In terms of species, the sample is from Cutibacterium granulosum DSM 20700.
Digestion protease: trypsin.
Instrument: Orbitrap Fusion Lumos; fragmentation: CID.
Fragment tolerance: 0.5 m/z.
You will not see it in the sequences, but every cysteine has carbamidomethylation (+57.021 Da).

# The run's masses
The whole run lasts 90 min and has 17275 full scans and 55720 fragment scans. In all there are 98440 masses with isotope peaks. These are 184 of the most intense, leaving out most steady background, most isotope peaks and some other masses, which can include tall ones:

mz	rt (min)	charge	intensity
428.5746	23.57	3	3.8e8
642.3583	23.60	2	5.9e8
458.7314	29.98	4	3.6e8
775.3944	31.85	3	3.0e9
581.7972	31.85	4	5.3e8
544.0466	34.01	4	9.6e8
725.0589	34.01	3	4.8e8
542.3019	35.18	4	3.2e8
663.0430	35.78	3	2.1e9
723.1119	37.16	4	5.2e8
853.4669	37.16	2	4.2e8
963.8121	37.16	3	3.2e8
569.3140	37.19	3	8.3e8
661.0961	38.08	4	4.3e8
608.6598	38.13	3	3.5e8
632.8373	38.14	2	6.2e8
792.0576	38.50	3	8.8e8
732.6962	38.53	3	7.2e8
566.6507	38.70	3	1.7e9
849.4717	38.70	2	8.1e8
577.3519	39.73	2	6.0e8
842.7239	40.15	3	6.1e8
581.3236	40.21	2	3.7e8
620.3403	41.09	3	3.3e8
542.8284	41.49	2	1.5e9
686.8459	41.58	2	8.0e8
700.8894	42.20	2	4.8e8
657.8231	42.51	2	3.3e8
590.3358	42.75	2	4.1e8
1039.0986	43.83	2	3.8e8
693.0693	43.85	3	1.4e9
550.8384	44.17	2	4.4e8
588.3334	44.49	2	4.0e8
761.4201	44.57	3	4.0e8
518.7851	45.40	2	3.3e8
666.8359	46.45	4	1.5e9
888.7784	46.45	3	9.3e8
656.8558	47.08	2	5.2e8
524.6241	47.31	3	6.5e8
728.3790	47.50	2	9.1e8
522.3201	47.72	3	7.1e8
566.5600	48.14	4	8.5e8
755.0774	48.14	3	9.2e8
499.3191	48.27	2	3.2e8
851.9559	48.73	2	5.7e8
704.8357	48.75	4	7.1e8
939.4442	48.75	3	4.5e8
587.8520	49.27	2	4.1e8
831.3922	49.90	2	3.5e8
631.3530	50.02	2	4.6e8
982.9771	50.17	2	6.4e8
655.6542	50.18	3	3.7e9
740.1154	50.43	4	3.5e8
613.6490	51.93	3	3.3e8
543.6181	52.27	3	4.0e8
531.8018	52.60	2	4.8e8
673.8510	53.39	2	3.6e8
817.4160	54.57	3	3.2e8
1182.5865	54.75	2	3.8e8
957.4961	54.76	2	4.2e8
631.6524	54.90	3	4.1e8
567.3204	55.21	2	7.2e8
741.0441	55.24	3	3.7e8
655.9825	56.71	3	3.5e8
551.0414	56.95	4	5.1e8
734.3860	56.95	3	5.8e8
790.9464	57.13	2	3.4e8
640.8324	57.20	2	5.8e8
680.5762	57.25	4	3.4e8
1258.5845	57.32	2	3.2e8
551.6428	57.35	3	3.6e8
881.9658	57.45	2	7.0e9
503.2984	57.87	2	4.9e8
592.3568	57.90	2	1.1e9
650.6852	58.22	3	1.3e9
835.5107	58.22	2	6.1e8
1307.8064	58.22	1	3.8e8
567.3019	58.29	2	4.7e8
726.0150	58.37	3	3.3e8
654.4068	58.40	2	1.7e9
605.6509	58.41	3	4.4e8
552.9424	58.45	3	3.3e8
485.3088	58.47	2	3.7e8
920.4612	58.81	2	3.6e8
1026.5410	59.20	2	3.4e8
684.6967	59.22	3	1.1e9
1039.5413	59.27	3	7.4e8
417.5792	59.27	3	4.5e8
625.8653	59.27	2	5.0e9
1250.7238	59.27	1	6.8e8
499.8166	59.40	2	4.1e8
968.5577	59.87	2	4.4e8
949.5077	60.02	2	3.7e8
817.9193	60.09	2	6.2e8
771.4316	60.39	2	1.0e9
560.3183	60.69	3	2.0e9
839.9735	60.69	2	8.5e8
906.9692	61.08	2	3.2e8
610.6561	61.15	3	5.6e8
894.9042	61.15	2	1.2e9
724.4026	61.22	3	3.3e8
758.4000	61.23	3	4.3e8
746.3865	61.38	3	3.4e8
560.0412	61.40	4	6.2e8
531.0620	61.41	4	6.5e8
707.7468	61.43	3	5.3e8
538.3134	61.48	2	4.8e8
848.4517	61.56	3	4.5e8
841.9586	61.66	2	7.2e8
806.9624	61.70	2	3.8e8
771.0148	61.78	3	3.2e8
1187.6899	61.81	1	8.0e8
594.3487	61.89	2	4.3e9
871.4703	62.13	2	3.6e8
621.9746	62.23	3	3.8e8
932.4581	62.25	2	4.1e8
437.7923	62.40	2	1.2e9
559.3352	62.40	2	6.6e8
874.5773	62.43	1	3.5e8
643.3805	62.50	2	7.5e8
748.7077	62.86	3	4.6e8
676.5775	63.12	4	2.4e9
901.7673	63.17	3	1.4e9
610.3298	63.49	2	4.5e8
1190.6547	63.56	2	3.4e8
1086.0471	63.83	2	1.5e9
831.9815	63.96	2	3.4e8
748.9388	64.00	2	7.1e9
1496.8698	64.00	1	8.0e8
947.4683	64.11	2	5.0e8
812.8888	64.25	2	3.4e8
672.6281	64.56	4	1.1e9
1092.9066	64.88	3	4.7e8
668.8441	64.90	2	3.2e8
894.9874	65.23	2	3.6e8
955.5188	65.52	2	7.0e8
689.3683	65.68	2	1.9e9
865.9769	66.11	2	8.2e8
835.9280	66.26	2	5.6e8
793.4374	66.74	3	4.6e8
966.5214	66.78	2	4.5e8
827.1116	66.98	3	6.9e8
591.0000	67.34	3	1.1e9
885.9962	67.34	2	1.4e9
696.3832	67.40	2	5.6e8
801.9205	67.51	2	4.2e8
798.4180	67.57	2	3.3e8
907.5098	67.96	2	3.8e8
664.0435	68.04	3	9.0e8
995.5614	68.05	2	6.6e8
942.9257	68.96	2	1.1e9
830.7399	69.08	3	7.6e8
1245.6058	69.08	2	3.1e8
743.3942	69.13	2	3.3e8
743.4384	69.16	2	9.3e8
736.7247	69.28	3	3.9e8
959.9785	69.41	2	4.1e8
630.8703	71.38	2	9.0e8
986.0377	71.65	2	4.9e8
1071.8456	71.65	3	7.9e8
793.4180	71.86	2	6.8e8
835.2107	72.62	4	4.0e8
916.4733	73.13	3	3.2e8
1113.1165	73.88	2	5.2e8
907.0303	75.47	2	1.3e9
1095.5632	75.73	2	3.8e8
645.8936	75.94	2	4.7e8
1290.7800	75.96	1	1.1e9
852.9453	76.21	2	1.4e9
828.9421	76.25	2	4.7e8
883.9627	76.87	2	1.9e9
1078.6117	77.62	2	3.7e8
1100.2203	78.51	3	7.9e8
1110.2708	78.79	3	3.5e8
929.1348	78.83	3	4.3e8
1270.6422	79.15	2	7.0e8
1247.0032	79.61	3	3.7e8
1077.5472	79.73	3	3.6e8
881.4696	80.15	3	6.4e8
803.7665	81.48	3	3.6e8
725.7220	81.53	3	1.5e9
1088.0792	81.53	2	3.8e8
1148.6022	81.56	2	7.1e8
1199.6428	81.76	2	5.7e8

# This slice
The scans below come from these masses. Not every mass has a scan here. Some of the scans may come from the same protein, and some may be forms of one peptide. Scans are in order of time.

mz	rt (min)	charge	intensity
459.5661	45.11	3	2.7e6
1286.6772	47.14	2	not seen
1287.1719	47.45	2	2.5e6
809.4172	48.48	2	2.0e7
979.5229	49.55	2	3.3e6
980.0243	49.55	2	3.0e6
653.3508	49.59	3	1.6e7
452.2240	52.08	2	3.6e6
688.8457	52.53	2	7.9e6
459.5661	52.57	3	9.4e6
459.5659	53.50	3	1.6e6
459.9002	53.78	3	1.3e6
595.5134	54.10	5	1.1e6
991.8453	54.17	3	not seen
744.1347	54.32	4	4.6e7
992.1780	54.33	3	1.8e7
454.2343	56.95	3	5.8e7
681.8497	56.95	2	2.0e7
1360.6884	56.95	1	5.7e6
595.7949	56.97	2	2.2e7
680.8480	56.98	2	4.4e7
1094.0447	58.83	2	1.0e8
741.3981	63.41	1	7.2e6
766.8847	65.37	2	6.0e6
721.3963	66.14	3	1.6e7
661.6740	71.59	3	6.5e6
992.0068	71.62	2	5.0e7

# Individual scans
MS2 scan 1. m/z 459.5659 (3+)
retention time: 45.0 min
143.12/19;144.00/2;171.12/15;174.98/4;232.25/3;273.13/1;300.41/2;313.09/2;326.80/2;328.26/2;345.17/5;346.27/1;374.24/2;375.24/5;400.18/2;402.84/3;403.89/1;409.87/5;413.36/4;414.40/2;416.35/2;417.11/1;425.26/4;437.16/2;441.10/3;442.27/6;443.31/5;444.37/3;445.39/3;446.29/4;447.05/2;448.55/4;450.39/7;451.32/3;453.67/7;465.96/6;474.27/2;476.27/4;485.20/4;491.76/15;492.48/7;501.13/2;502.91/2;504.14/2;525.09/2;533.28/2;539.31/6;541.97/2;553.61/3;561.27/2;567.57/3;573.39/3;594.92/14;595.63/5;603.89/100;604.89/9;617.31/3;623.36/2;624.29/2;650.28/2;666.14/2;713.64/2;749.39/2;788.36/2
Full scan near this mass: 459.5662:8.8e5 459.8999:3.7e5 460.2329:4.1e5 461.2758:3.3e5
Assignment: GIEM[Oxidation]GHIFMLGR
Estimated probability: 0.98
Labelled peaks:
a2 143.12
b2 171.12
y1 174.98
y2 232.25
y3 345.17
y8(2+) 465.96
y4 476.27
y9(2+) 539.31
b10(2+) 573.39
y10-18(2+) 594.92
y10(2+) 603.89

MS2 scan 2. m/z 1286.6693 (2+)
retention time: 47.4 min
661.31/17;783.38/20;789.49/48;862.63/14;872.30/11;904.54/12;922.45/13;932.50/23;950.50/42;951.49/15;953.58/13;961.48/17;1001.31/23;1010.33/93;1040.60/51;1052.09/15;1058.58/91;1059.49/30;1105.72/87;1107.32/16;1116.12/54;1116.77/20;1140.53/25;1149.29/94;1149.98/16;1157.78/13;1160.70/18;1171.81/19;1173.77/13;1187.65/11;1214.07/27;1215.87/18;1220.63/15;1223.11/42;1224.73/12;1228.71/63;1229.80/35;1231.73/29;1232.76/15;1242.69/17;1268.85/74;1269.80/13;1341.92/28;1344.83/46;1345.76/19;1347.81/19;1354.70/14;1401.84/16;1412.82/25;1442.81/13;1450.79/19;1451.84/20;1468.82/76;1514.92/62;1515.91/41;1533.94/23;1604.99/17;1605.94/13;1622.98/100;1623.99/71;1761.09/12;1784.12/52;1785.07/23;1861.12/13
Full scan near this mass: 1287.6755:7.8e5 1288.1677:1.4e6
Assignment: VIEPDGTTHPLAIGLPGDREIDEK
Estimated probability: 0.99
Labelled peaks:
y6 789.49
y7 904.54
b9-18 932.50
b9 950.50
b9 M+1 951.49
y8 961.48
y19-18(2+) 1001.31
y19(2+) 1010.33
y9-18 1040.60
y9 1058.58
y9 M+1 1059.49
y21-18(2+) 1107.32
y21(2+) 1116.12
b22(2+) 1149.29
b11 1160.70
y10 or y22-18(2+) 1171.81
y11 1228.71
y11 M+1 1229.80
b12 1231.73
b12 M+1 1232.76
y12 1341.92
b13 1344.83
b13 M+1 1345.76
b14 1401.84
y13 1412.82
b15 1514.92
b15 M+1 1515.91
y15-18 1604.99
y15 1622.98
y15 M+1 1623.99
b18 1784.12
b18 M+1 1785.07
y17 1861.12

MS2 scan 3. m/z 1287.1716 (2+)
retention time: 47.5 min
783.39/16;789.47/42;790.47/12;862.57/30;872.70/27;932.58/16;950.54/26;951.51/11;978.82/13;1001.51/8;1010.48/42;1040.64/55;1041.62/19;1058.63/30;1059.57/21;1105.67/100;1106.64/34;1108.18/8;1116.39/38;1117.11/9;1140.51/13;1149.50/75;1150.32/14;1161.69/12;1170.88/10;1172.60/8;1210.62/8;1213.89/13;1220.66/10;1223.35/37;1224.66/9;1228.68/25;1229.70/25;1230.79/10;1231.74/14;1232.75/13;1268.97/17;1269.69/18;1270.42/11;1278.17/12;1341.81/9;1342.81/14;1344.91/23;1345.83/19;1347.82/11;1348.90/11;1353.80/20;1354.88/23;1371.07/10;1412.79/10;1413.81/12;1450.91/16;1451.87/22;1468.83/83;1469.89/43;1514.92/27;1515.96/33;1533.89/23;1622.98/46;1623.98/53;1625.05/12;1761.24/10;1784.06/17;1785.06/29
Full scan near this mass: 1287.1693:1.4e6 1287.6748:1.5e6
Assignment: VIEPDGTTHPLAIGLPGDREIDEK selected as M+1
Estimated probability: 0.90
Labelled peaks:
y6 789.47
y6 M+1 790.47
b9-18 932.58
b9 950.54
b9 M+1 951.51
y19(2+) 1010.48
y9 1058.63
y9 M+1 1059.57
y21(2+) 1116.39
y11 1228.68
b12 1231.74
b12 M+1 1232.75
y12 1341.81
b13 1344.91
b13 M+1 1345.83
y13 1412.79
b15 1514.92
y15 1622.98
y15 M+1 1623.98
b18 1784.06

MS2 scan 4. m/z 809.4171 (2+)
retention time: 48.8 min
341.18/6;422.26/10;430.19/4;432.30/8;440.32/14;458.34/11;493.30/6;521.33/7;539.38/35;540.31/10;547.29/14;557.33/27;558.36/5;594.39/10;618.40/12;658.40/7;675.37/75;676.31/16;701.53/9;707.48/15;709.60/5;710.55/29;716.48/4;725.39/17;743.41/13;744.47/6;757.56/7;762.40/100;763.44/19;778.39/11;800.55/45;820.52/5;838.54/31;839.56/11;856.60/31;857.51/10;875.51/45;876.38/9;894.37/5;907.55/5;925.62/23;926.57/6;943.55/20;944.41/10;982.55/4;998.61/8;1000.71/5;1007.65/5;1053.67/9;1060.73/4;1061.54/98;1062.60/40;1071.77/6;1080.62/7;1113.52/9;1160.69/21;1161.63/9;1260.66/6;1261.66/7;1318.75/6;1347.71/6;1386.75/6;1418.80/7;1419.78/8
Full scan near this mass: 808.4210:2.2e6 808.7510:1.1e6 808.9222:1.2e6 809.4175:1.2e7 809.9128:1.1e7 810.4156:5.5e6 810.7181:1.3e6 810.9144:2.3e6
Assignment: VVTGTVWISGADEAGR
Estimated probability: 0.99
Labelled peaks:
y4 432.30
b5-18 440.32
b5 458.34
b6-18 539.38
b6-18 M+1 540.31
y5 547.29
b6 557.33
b6 M+1 558.36
y6 618.40
y7-17 658.40
y7 675.37
y7 M+1 676.31
y14-18(2+) 701.53
y14(2+) 710.55
b7-18 725.39
b7 743.41
y8 762.40
y8 M+1 763.44
prec-18(2+) 800.55
b8-18 838.54
b8-18 M+1 839.56
b8 856.60
y9 875.51
y9 M+1 876.38
b9-18 925.62
b9 943.55
b9 M+1 944.41
b10-18 982.55
b10 1000.71
b11-18 1053.67
y10 1061.54
y10 M+1 1062.60
b11 1071.77
y11 1160.69
y11 M+1 1161.63
y12 1261.66
y13 1318.75
b14 1386.75
y14 1419.78

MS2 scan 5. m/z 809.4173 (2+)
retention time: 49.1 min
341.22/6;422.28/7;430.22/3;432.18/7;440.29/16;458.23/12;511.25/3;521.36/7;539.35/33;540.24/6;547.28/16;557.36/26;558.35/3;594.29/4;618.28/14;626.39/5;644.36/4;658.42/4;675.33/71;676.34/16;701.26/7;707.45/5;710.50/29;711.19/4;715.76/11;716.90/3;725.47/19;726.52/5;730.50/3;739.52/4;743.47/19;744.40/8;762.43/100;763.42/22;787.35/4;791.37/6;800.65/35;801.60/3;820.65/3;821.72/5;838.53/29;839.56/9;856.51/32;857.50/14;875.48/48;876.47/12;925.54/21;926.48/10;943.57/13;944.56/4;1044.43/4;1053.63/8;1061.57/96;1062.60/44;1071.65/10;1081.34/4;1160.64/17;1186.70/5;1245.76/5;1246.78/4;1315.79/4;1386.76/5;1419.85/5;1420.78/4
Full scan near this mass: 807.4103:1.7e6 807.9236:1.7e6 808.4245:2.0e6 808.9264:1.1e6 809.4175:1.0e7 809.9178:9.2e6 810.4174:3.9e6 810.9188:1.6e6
The same precursor as scan 4 and at about the same time. Recurring here: scan 4's y6, y7, y8, y9, y10, y11, y14 and y14(2+).
Assignment: VVTGTVWISGADEAGR
Estimated probability: 0.99
Labelled peaks:
a5 430.22
y4 432.18
b5-18 440.29
b5 458.23
b6-18 539.35
b6-18 M+1 540.24
y5 547.28
b6 557.36
b6 M+1 558.35
y6 618.28
y7 675.33
y7 M+1 676.34
y14(2+) 710.50
b7-18 725.47
b7-18 M+1 726.52
b7 743.47
y8 762.43
y8 M+1 763.42
prec-18(2+) 800.65
b8-18 838.53
b8-18 M+1 839.56
b8 856.51
y9 875.48
y9 M+1 876.47
b9-18 925.54
b9-18 M+1 926.48
b9 943.57
b9 M+1 944.56
y10-17 1044.43
b11-18 1053.63
y10 1061.57
y10 M+1 1062.60
b11 1071.65
y11 1160.64
b12 1186.70
b13 1315.79
b14 1386.76
y14 1419.85
y14 M+1 1420.78

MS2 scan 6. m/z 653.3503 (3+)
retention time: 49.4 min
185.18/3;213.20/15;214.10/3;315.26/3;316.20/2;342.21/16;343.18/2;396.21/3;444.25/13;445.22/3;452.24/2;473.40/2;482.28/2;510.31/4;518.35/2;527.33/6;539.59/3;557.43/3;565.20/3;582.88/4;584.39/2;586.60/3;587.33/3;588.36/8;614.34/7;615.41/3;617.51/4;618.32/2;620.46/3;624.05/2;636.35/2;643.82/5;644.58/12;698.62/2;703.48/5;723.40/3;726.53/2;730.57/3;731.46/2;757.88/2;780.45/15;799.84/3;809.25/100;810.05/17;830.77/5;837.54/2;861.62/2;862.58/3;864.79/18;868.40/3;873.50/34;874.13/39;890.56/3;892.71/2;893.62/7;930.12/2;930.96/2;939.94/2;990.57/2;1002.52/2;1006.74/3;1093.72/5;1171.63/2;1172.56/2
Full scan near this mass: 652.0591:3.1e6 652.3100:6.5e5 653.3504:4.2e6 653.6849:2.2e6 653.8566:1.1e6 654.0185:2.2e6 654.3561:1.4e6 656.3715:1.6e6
Relative to scan 2, this peptide measures about 614.29 Da lighter. Shifted by that mass, divided by the ion's charge: that scan's y9 to 444.25 (y4 here), y11 to 614.34 (y6 here), y21(2+) to 809.25 (y16(2+) here).
Assignment: VIEPDGTTHPLAIGLPGDR
Estimated probability: 0.90
Labelled peaks:
a2 185.18
b2 213.20
b3 342.21
y4 444.25
y4 M+1 445.22
y5 557.43
y6 614.34
y6 M+1 615.41
y12(2+) 624.05
y8-18 780.45
y16(2+) 809.25
y17-18(2+) or y17-17(2+) 864.79
y17(2+) 873.50
b18(2+) 892.71
y18(2+) 930.12

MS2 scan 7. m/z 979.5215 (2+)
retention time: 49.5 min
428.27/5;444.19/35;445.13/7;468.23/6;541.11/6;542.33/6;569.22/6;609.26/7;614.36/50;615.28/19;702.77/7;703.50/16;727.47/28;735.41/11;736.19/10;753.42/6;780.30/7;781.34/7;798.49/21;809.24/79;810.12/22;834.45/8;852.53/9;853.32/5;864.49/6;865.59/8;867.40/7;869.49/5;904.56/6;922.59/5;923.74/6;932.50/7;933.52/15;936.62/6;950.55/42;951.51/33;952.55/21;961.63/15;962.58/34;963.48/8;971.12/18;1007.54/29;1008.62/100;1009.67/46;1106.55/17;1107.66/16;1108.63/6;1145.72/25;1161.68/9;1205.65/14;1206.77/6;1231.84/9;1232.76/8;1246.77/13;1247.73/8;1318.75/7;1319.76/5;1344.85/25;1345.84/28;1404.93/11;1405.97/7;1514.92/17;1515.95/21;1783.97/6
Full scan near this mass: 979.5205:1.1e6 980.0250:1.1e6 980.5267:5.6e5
The same neutral mass as scan 6, in a different charge state and at about the same time. The peaks in common include that scan's y4, y6 and y16(2+).
Assignment: VIEPDGTTHPLAIGLPGDR
Estimated probability: 0.99
Labelled peaks:
y4 444.19
y4 M+1 445.13
y6 614.36
y6 M+1 615.28
y7 727.47
y8 798.49
y16(2+) 809.24
y17-18(2+) 864.49
a9 922.59
b9-18 932.50
b9-17 933.52
b9 950.55
b9 M+1 951.51
y10 1008.62
y10 M+1 1009.67
y11 1145.72
y12 1246.77
y12 M+1 1247.73
b13 1344.85
y14 1404.93
y14 M+1 1405.97
b15 1514.92
b18 1783.97

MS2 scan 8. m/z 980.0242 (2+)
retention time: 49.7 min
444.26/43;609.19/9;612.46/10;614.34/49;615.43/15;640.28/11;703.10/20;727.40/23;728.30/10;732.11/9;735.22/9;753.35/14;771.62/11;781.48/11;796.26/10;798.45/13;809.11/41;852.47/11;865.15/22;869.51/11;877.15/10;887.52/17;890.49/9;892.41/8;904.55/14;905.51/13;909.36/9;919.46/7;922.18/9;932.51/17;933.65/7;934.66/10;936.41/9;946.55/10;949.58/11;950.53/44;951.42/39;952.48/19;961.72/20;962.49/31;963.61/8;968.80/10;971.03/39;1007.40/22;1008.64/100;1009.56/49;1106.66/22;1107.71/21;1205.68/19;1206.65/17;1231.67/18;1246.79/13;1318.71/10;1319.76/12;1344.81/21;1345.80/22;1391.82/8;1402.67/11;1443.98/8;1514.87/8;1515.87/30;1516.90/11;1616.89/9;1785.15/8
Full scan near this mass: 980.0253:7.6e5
Assignment: VIEPDGTTHPLAIGLPGDR selected as M+1
Estimated probability: 0.99
Labelled peaks:
y4 444.26
y6 614.34
y6 M+1 615.43
y14(2+) 703.10
y7 727.40
y7 M+1 728.30
y8-17 781.48
y8 798.45
y16(2+) 809.11
b18(2+) 892.41
b9-18 932.51
b9-18 M+1 933.65
b9 950.53
y10 1008.64
y10 M+1 1009.56
b12 1231.67
y12 1246.79
b13 1344.81
b15 1514.87
y16 1616.89

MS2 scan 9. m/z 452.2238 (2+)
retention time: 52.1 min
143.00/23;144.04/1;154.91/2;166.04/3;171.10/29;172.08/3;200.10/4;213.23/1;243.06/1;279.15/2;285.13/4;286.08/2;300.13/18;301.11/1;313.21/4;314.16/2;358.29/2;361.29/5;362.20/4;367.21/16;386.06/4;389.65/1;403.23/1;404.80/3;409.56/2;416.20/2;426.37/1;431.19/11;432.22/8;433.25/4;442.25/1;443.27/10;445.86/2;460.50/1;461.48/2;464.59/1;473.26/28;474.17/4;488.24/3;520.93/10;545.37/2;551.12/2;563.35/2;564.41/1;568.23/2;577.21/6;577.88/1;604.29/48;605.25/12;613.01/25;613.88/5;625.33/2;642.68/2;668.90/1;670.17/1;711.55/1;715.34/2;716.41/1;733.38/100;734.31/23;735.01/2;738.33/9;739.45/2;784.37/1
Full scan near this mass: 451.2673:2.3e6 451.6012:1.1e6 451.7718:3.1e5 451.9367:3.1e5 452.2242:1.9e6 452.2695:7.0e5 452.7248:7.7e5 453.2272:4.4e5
Assignment: GIEMGHIF
Estimated probability: 0.99
Labelled peaks:
a2 143.00
y1 166.04
b2 171.10
b3 300.13
y6(2+) 367.21
b4 431.19
prec-18(2+) 443.27
y4 473.26
y4 M+1 474.17
b5 488.24
y5 604.29
y5 M+1 605.25
y6 733.38
y6 M+1 734.31
b7 738.33
b7 M+1 739.45

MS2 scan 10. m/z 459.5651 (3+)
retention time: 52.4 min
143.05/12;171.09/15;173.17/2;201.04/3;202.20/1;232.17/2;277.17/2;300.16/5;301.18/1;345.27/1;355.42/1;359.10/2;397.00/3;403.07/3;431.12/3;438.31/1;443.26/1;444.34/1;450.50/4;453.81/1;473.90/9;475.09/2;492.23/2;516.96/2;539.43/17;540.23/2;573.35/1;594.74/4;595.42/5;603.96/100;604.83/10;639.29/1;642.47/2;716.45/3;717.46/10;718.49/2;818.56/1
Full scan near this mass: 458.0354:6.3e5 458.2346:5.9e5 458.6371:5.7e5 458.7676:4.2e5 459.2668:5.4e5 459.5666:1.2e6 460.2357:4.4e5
Same precursor as scan 1, but 7 min later. A modification may sit on another residue here, which would move the fragments between the two sites. Recurring here: that scan's b2, y9(2+) and y10(2+).
Assignment: GIEMGHIFM[Oxidation]LGR
Estimated probability: 0.99
Labelled peaks:
a2 143.05
b2 171.09
b3 300.16
b4 431.12
y8(2+) 473.90
y4 492.23
y9(2+) 539.43
y10-18(2+) 594.74
y10(2+) 603.96

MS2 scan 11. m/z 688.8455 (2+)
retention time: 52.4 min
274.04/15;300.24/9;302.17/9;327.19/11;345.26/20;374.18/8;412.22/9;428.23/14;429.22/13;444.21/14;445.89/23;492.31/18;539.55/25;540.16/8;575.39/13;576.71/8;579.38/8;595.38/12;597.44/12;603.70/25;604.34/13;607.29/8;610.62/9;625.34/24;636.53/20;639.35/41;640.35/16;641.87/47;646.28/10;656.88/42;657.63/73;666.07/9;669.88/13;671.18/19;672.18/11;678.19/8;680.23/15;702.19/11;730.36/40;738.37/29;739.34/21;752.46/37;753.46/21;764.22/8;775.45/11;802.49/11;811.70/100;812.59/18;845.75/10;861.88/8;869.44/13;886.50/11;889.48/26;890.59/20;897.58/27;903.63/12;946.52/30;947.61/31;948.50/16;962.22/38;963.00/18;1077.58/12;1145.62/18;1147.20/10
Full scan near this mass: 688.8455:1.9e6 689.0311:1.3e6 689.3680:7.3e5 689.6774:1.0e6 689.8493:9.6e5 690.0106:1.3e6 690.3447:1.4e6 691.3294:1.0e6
The same neutral mass as scan 10, in a different charge state and at about the same time. Recurring here: that scan's b3, y4 and y9(2+).
Assignment: GIEMGHIFM[Oxidation]LGR
Estimated probability: 0.99
Labelled peaks:
b3 300.24
y3-18 327.19
y3 345.26
y4 492.31
y9(2+) 539.55
b6-18 607.29
b6 625.34
y5 639.35
y5 M+1 640.35
b7 738.37
y6 752.46
y6 M+1 753.46
y7 889.48
y8 946.52
y9 1077.58
b10 1145.62

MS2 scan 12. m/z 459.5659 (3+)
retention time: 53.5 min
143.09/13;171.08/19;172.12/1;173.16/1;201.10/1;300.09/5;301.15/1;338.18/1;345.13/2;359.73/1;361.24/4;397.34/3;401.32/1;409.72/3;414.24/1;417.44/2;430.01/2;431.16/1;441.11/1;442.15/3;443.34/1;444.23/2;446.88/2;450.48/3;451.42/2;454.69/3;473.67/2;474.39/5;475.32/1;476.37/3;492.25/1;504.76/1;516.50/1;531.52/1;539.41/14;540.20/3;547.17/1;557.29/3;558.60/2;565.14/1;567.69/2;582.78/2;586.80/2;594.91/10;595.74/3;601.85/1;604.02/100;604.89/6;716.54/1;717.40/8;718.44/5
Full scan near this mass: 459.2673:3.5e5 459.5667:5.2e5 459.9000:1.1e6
The same precursor as scan 1, but 9 min later. A modification may sit on another residue here, which would move the fragments between the two sites. Shared peaks include scan 1's b2, y3, y9(2+) and y10(2+).
Assignment: GIEMGHIFM[Oxidation]LGR
Estimated probability: 0.98
Labelled peaks:
a2 143.09
b2 171.08
b3 300.09
y3 345.13
y8(2+) 473.67
y9(2+) 539.41
y10-18(2+) 594.91
y10(2+) 604.02

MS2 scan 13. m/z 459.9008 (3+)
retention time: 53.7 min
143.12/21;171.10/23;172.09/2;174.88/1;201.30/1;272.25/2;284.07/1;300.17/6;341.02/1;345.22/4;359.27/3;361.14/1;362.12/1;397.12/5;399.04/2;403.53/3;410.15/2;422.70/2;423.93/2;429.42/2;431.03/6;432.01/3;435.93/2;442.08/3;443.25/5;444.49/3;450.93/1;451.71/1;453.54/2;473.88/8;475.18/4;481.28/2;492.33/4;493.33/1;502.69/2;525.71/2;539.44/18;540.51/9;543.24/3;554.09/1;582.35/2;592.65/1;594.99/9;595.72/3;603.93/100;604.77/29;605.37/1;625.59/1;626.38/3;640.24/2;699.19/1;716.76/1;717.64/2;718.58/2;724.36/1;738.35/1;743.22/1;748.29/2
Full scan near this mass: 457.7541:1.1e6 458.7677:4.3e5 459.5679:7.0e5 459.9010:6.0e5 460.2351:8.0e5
Assignment: GIEMGHIFM[Oxidation]LGR selected as M+1
Estimated probability: 0.99
Labelled peaks:
a2 143.12
b2 171.10
b3 300.17
y3 345.22
b8(2+) 443.25
y8(2+) 473.88
y4 492.33
y4 M+1 493.33
y9(2+) 539.44
y10-18(2+) 594.99
y10(2+) 603.93

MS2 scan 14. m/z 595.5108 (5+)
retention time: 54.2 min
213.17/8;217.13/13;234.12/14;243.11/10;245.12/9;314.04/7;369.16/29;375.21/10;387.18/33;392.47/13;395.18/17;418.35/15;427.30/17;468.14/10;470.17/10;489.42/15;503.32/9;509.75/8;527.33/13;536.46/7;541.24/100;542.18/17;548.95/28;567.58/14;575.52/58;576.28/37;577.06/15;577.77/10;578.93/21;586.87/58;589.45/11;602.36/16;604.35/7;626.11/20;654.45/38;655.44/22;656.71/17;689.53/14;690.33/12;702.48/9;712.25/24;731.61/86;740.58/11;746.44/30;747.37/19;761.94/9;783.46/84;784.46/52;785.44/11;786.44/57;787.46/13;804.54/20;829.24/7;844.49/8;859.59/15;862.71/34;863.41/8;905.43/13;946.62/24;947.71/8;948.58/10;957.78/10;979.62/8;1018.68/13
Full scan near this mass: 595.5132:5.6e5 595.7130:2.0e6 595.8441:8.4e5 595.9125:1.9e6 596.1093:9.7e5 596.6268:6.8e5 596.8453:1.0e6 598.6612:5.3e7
Assignment: RLEAALEPAEAVPFTDEDFAAHPHLVK
Estimated probability: 0.90
Labelled peaks:
b7(2+) 392.47
b4 470.17
b5 541.24
b5 M+1 542.18
y15(3+) or y5-18 575.52
b6 654.45
y13(2+) 740.58
b7 783.46
b7 M+1 784.46
y15(2+) 862.71
b8-17 863.41

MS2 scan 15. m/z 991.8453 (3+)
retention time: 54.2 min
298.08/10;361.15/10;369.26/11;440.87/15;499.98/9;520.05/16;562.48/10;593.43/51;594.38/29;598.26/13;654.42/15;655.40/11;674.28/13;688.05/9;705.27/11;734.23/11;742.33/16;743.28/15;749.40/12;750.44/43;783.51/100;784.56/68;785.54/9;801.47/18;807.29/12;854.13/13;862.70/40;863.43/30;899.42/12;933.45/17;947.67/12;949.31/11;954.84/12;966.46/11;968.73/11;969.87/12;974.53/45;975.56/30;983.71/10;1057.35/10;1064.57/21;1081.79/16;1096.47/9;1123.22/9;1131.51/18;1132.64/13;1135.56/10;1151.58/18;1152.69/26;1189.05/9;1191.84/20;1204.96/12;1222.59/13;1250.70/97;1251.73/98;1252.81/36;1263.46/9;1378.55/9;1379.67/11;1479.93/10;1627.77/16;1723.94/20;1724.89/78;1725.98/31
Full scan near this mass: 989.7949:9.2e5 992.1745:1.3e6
Same neutral mass as scan 14, at another charge and at about the same time. The peaks in common include that scan's b6, b7 and y15(2+).
Assignment: RLEAALEPAEAVPFTDEDFAAHPHLVK
Estimated probability: 0.99
Labelled peaks:
b8(2+) 440.87
y5 593.43
b6 654.42
b13(2+) 674.28
b7 783.51
y7 801.47
y15(2+) 862.70
b8-17 863.43
b9-18 933.45
y17(2+) 947.67
y20(2+) 1096.47
b11 or y21-18(2+) 1151.58
b12 1250.70
y15 1723.94

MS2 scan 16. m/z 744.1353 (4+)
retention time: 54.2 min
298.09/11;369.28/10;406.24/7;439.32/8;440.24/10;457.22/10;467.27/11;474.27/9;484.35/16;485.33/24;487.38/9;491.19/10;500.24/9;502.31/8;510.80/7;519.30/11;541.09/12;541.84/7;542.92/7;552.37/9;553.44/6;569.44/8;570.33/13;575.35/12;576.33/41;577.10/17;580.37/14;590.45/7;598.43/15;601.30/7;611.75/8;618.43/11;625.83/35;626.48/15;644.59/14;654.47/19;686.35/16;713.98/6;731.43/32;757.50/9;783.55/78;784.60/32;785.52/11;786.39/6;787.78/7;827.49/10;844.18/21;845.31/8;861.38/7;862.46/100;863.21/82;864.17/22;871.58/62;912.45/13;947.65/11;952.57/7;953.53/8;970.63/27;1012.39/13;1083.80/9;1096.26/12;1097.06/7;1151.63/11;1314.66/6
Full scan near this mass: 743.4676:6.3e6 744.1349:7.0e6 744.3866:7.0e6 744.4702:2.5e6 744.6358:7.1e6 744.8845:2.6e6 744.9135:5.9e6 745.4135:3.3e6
Same neutral mass as scan 15, at another charge and at about the same time. Shared peaks include that scan's b6, y15(2+), y17(2+) and y20(2+).
Assignment: RLEAALEPAEAVPFTDEDFAAHPHLVK
Estimated probability: 0.90
Labelled peaks:
b10(2+) 541.09
y5-18 or y15(3+) 575.35
b11(2+) 576.33
b12(2+) 625.83
b6 654.47
y20(3+) or y13-18(2+) 731.43
b7 or y7-18 783.55
y15(2+) 862.46
y17(2+) 947.65
y18(2+) 1012.39
y20(2+) 1096.26
b11 1151.63

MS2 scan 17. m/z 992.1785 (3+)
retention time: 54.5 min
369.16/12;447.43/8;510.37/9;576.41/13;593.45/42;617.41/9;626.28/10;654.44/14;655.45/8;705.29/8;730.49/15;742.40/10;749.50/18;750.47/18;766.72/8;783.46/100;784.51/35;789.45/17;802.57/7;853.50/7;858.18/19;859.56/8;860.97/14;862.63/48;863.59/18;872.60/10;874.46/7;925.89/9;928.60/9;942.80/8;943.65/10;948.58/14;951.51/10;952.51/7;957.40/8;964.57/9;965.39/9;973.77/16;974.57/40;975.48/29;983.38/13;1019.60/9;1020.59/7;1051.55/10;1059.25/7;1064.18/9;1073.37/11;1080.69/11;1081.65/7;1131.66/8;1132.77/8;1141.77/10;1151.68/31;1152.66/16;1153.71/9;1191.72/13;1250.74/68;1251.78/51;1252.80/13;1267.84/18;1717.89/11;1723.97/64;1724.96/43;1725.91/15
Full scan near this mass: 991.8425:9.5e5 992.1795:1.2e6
Assignment: RLEAALEPAEAVPFTDEDFAAHPHLVK selected as M+1
Estimated probability: 0.90
Labelled peaks:
y9(2+) 510.37
y5-17 or b11(2+) 576.41
y5 593.45
b6 654.44
y6 730.49
b7 783.46
b7 M+1 784.51
b15-18(2+) 789.45
y15(2+) 862.63
y8 872.60
b9 951.51
b9 M+1 952.51
y9 1019.60
b19(2+) 1051.55
b10 1080.69
b10 M+1 1081.65
b11 1151.68
b11 M+1 1152.66
b12 1250.74
b12 M+1 1251.78
y15 1723.97
y15 M+1 1724.96

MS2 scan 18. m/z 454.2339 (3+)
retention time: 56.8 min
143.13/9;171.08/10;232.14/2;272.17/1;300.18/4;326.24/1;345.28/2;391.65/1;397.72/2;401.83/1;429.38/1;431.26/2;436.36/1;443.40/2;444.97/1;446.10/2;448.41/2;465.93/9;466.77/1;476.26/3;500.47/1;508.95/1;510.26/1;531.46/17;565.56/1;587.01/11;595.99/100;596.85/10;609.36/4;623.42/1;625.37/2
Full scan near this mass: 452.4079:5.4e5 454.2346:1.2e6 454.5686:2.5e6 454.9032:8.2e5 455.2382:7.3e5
Against scan 10, the neutral mass is about 15.99 Da lighter. Shared peaks include scan 10's b2 and b3. Moved by the same mass, divided by the ion's charge: that scan's y4 to 476.26, y8(2+) to 465.93, y9(2+) to 531.46, y10(2+) to 595.99.
Assignment: GIEMGHIFMLGR
Estimated probability: 0.99
Labelled peaks:
a2 143.13
b2 171.08
b3 300.18
y10(3+) 397.72
b8(2+) 443.40
y8(2+) 465.93
y4 476.26
y9(2+) 531.46
y10-18(2+) 587.01
y10(2+) 595.99

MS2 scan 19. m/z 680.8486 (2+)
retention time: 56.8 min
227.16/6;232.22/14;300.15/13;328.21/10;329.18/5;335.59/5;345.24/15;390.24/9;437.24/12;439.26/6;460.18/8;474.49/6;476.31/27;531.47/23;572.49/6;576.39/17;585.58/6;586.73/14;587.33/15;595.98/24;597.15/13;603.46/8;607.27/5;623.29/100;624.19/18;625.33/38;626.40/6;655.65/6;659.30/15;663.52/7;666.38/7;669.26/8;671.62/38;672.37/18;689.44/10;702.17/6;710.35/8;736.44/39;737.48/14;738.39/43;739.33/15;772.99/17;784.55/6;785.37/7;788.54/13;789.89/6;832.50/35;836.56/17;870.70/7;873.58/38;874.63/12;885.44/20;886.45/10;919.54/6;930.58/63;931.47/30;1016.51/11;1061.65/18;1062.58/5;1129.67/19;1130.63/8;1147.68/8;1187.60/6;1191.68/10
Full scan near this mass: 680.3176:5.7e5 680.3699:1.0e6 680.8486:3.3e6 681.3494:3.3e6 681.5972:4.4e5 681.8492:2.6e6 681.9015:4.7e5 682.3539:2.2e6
The same neutral mass as scan 18, at another charge and at about the same time. Recurring here: scan 18's b3, y4, y9(2+) and y10(2+).
Assignment: GIEMGHIFMLGR
Estimated probability: 0.99
Labelled peaks:
y2 232.22
b3 300.15
y3-17 328.21
y3 345.24
y7(2+) 437.24
a5 460.18
y4 476.31
y9(2+) 531.47
y10(2+) 595.98
b6-18 607.27
y5 623.29
y5 M+1 624.19
b6 625.33
b6 M+1 626.40
prec-18(2+) 671.62
y6 736.44
y6 M+1 737.48
b7 738.39
b7 M+1 739.33
y7 873.58
y7 M+1 874.63
b8 885.44
b8 M+1 886.45
y8 930.58
y8 M+1 931.47
b9 1016.51
y9 1061.65
y9 M+1 1062.58
b10 1129.67
b10 M+1 1130.63

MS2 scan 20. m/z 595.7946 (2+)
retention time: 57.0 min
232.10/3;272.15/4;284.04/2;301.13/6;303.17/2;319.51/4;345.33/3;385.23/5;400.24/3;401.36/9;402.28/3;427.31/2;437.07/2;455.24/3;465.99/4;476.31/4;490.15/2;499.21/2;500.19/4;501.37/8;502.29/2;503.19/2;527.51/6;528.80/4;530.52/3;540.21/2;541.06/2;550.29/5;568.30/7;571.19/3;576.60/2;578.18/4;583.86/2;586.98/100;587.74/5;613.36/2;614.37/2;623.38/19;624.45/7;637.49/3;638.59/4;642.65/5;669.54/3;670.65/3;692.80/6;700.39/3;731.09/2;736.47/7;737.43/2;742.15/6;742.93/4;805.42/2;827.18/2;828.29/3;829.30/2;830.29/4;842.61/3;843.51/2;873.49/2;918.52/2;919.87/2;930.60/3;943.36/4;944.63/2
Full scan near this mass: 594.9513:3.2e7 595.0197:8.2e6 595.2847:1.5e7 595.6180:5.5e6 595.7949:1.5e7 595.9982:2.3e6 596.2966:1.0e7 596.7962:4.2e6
Relative to scan 19, this peptide measures about 170.11 Da lighter. The two peak together, so the shorter may have broken off the longer in the ion source. Recurring here: that scan's y2, y3, y4, y5, y6 and y8. Moved by the same mass: scan 19's b6 to 455.24 (b4 here), b7 to 568.30 (b5 here).
Assignment: EMGHIFMLGR
Estimated probability: 0.99
Labelled peaks:
y2 232.10
y3 345.33
b4 455.24
y4 476.31
b5-18 550.29
b5 568.30
prec-18(2+) 586.98
y5 623.38
y5 M+1 624.45
y6 736.47
y6 M+1 737.43
y8 930.60

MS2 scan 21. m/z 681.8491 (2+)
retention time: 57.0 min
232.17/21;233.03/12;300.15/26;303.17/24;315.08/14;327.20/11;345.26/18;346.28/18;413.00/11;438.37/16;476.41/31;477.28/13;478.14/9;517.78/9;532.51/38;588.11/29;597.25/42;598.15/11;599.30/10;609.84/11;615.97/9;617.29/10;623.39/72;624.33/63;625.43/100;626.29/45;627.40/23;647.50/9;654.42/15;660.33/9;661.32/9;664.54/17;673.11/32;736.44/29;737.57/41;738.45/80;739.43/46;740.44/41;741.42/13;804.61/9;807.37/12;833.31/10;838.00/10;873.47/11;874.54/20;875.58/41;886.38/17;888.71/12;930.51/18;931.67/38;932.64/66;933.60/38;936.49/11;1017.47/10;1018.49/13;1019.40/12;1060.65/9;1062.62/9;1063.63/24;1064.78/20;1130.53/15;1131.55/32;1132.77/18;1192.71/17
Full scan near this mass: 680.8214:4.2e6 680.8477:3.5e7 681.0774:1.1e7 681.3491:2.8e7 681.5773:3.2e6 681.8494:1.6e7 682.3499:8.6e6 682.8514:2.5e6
Assignment: GIEMGHIFMLGR selected as M+2
Estimated probability: 0.98
Labelled peaks:
y2 232.17
b3 300.15
y3-18 327.20
y3 345.26
y4 476.41
y4 M+1 477.28
y5 623.39
b6 625.43
b6 M+1 626.29
y6 736.44
b7 738.45
b7 M+1 739.43
y7 873.47
y8 930.51

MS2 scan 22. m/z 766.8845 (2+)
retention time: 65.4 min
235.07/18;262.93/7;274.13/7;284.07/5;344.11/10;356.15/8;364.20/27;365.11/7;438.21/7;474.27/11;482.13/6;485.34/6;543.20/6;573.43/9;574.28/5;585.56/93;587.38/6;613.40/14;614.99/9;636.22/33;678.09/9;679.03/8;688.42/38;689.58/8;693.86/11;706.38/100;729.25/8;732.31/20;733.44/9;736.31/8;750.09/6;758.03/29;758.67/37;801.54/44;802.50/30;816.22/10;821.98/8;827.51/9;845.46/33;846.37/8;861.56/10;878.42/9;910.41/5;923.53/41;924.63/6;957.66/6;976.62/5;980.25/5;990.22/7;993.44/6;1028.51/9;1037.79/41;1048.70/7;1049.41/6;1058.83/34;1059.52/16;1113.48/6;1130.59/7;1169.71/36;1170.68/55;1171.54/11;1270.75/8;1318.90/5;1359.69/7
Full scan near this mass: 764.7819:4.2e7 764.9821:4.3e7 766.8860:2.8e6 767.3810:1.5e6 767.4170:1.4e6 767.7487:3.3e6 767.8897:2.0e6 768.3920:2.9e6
Assignment: DFTPDGVIDVAEVR
Estimated probability: 0.99
Labelled peaks:
a2 235.07
y2 274.13
b3 364.20
b3 M+1 365.11
y4 474.27
y5 573.43
y11(2+) 585.56
y12(2+) 636.22
y6 688.42
y6 M+1 689.58
b7 732.31
b7 M+1 733.44
prec-18(2+) 758.03
y7 801.54
b8-18 827.51
b8 845.46
b8 M+1 846.37
y9 957.66
b10 1059.52
b11 1130.59
y11 1169.71
y12 1270.75

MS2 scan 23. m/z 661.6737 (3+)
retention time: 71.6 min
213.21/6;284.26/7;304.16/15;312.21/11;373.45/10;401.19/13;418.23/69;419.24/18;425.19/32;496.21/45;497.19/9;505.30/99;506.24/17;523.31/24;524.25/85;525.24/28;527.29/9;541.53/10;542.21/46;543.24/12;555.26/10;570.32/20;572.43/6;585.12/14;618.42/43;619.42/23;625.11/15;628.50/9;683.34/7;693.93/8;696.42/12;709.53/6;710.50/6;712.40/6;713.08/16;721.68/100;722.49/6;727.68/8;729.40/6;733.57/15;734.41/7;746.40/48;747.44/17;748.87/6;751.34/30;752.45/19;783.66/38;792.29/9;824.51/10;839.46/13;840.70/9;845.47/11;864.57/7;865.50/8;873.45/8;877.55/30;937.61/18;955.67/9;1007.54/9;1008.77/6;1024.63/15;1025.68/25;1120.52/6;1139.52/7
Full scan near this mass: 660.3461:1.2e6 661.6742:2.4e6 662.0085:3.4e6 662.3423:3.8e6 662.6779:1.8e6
Assignment: ETPDVPSIDALVQLSNER
Estimated probability: 0.99
Labelled peaks:
b2-18 213.21
y2 304.16
y3-17 401.19
y3 418.23
y3 M+1 419.24
b4-18 425.19
y4 505.30
y4 M+1 506.24
b5-18 524.25
b5-18 M+1 525.24
b5 542.21
b5 M+1 543.24
y5 618.42
b13(2+) 683.34
y13-18(2+) 712.40
y13(2+) 721.68
y6-17 729.40
y6 746.40
y6 M+1 747.44
b15(2+) 783.66
b8 839.46
y7 845.47
b10-18 1007.54
b11-18 1120.52

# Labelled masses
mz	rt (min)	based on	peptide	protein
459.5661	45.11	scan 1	GIEM[Oxidation]GHIFMLGR	proS
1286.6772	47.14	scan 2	VIEPDGTTHPLAIGLPGDREIDEK	proS
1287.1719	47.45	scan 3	VIEPDGTTHPLAIGLPGDREIDEK selected as M+1	proS
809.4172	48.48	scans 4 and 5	VVTGTVWISGADEAGR	proS
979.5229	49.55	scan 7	VIEPDGTTHPLAIGLPGDR	proS
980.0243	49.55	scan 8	VIEPDGTTHPLAIGLPGDR selected as M+1	proS
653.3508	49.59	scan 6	VIEPDGTTHPLAIGLPGDR	proS
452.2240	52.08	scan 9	GIEMGHIF	proS
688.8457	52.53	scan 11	GIEMGHIFM[Oxidation]LGR	proS
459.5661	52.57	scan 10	GIEMGHIFM[Oxidation]LGR	proS
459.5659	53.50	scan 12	GIEMGHIFM[Oxidation]LGR	proS
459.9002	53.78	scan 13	GIEMGHIFM[Oxidation]LGR selected as M+1	proS
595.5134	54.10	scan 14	RLEAALEPAEAVPFTDEDFAAHPHLVK	proS
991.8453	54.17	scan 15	RLEAALEPAEAVPFTDEDFAAHPHLVK	proS
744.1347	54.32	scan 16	RLEAALEPAEAVPFTDEDFAAHPHLVK	proS
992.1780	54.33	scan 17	RLEAALEPAEAVPFTDEDFAAHPHLVK selected as M+1	proS
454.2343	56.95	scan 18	GIEMGHIFMLGR	proS
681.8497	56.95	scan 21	GIEMGHIFMLGR selected as M+2	proS
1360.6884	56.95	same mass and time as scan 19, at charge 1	GIEMGHIFMLGR	proS
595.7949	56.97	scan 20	EMGHIFMLGR	proS
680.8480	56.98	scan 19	GIEMGHIFMLGR	proS
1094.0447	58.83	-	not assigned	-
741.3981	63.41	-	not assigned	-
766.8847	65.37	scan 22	DFTPDGVIDVAEVR	proS
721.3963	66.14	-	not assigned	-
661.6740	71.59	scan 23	ETPDVPSIDALVQLSNER	proS
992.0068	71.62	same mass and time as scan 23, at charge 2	ETPDVPSIDALVQLSNER	proS

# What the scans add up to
- Scans 1, 2, 3, 4, 5, 6, 7, 8, 9, 10, 11, 12, 13, 14, 15, 16, 17, 18, 19, 20, 21, 22 and 23: 9 peptides of Proline--tRNA ligase (proS, U1F940). These scans cover residues 257-274, 295-345, 369-384, 394-407 and 424-435 of its 585 residues.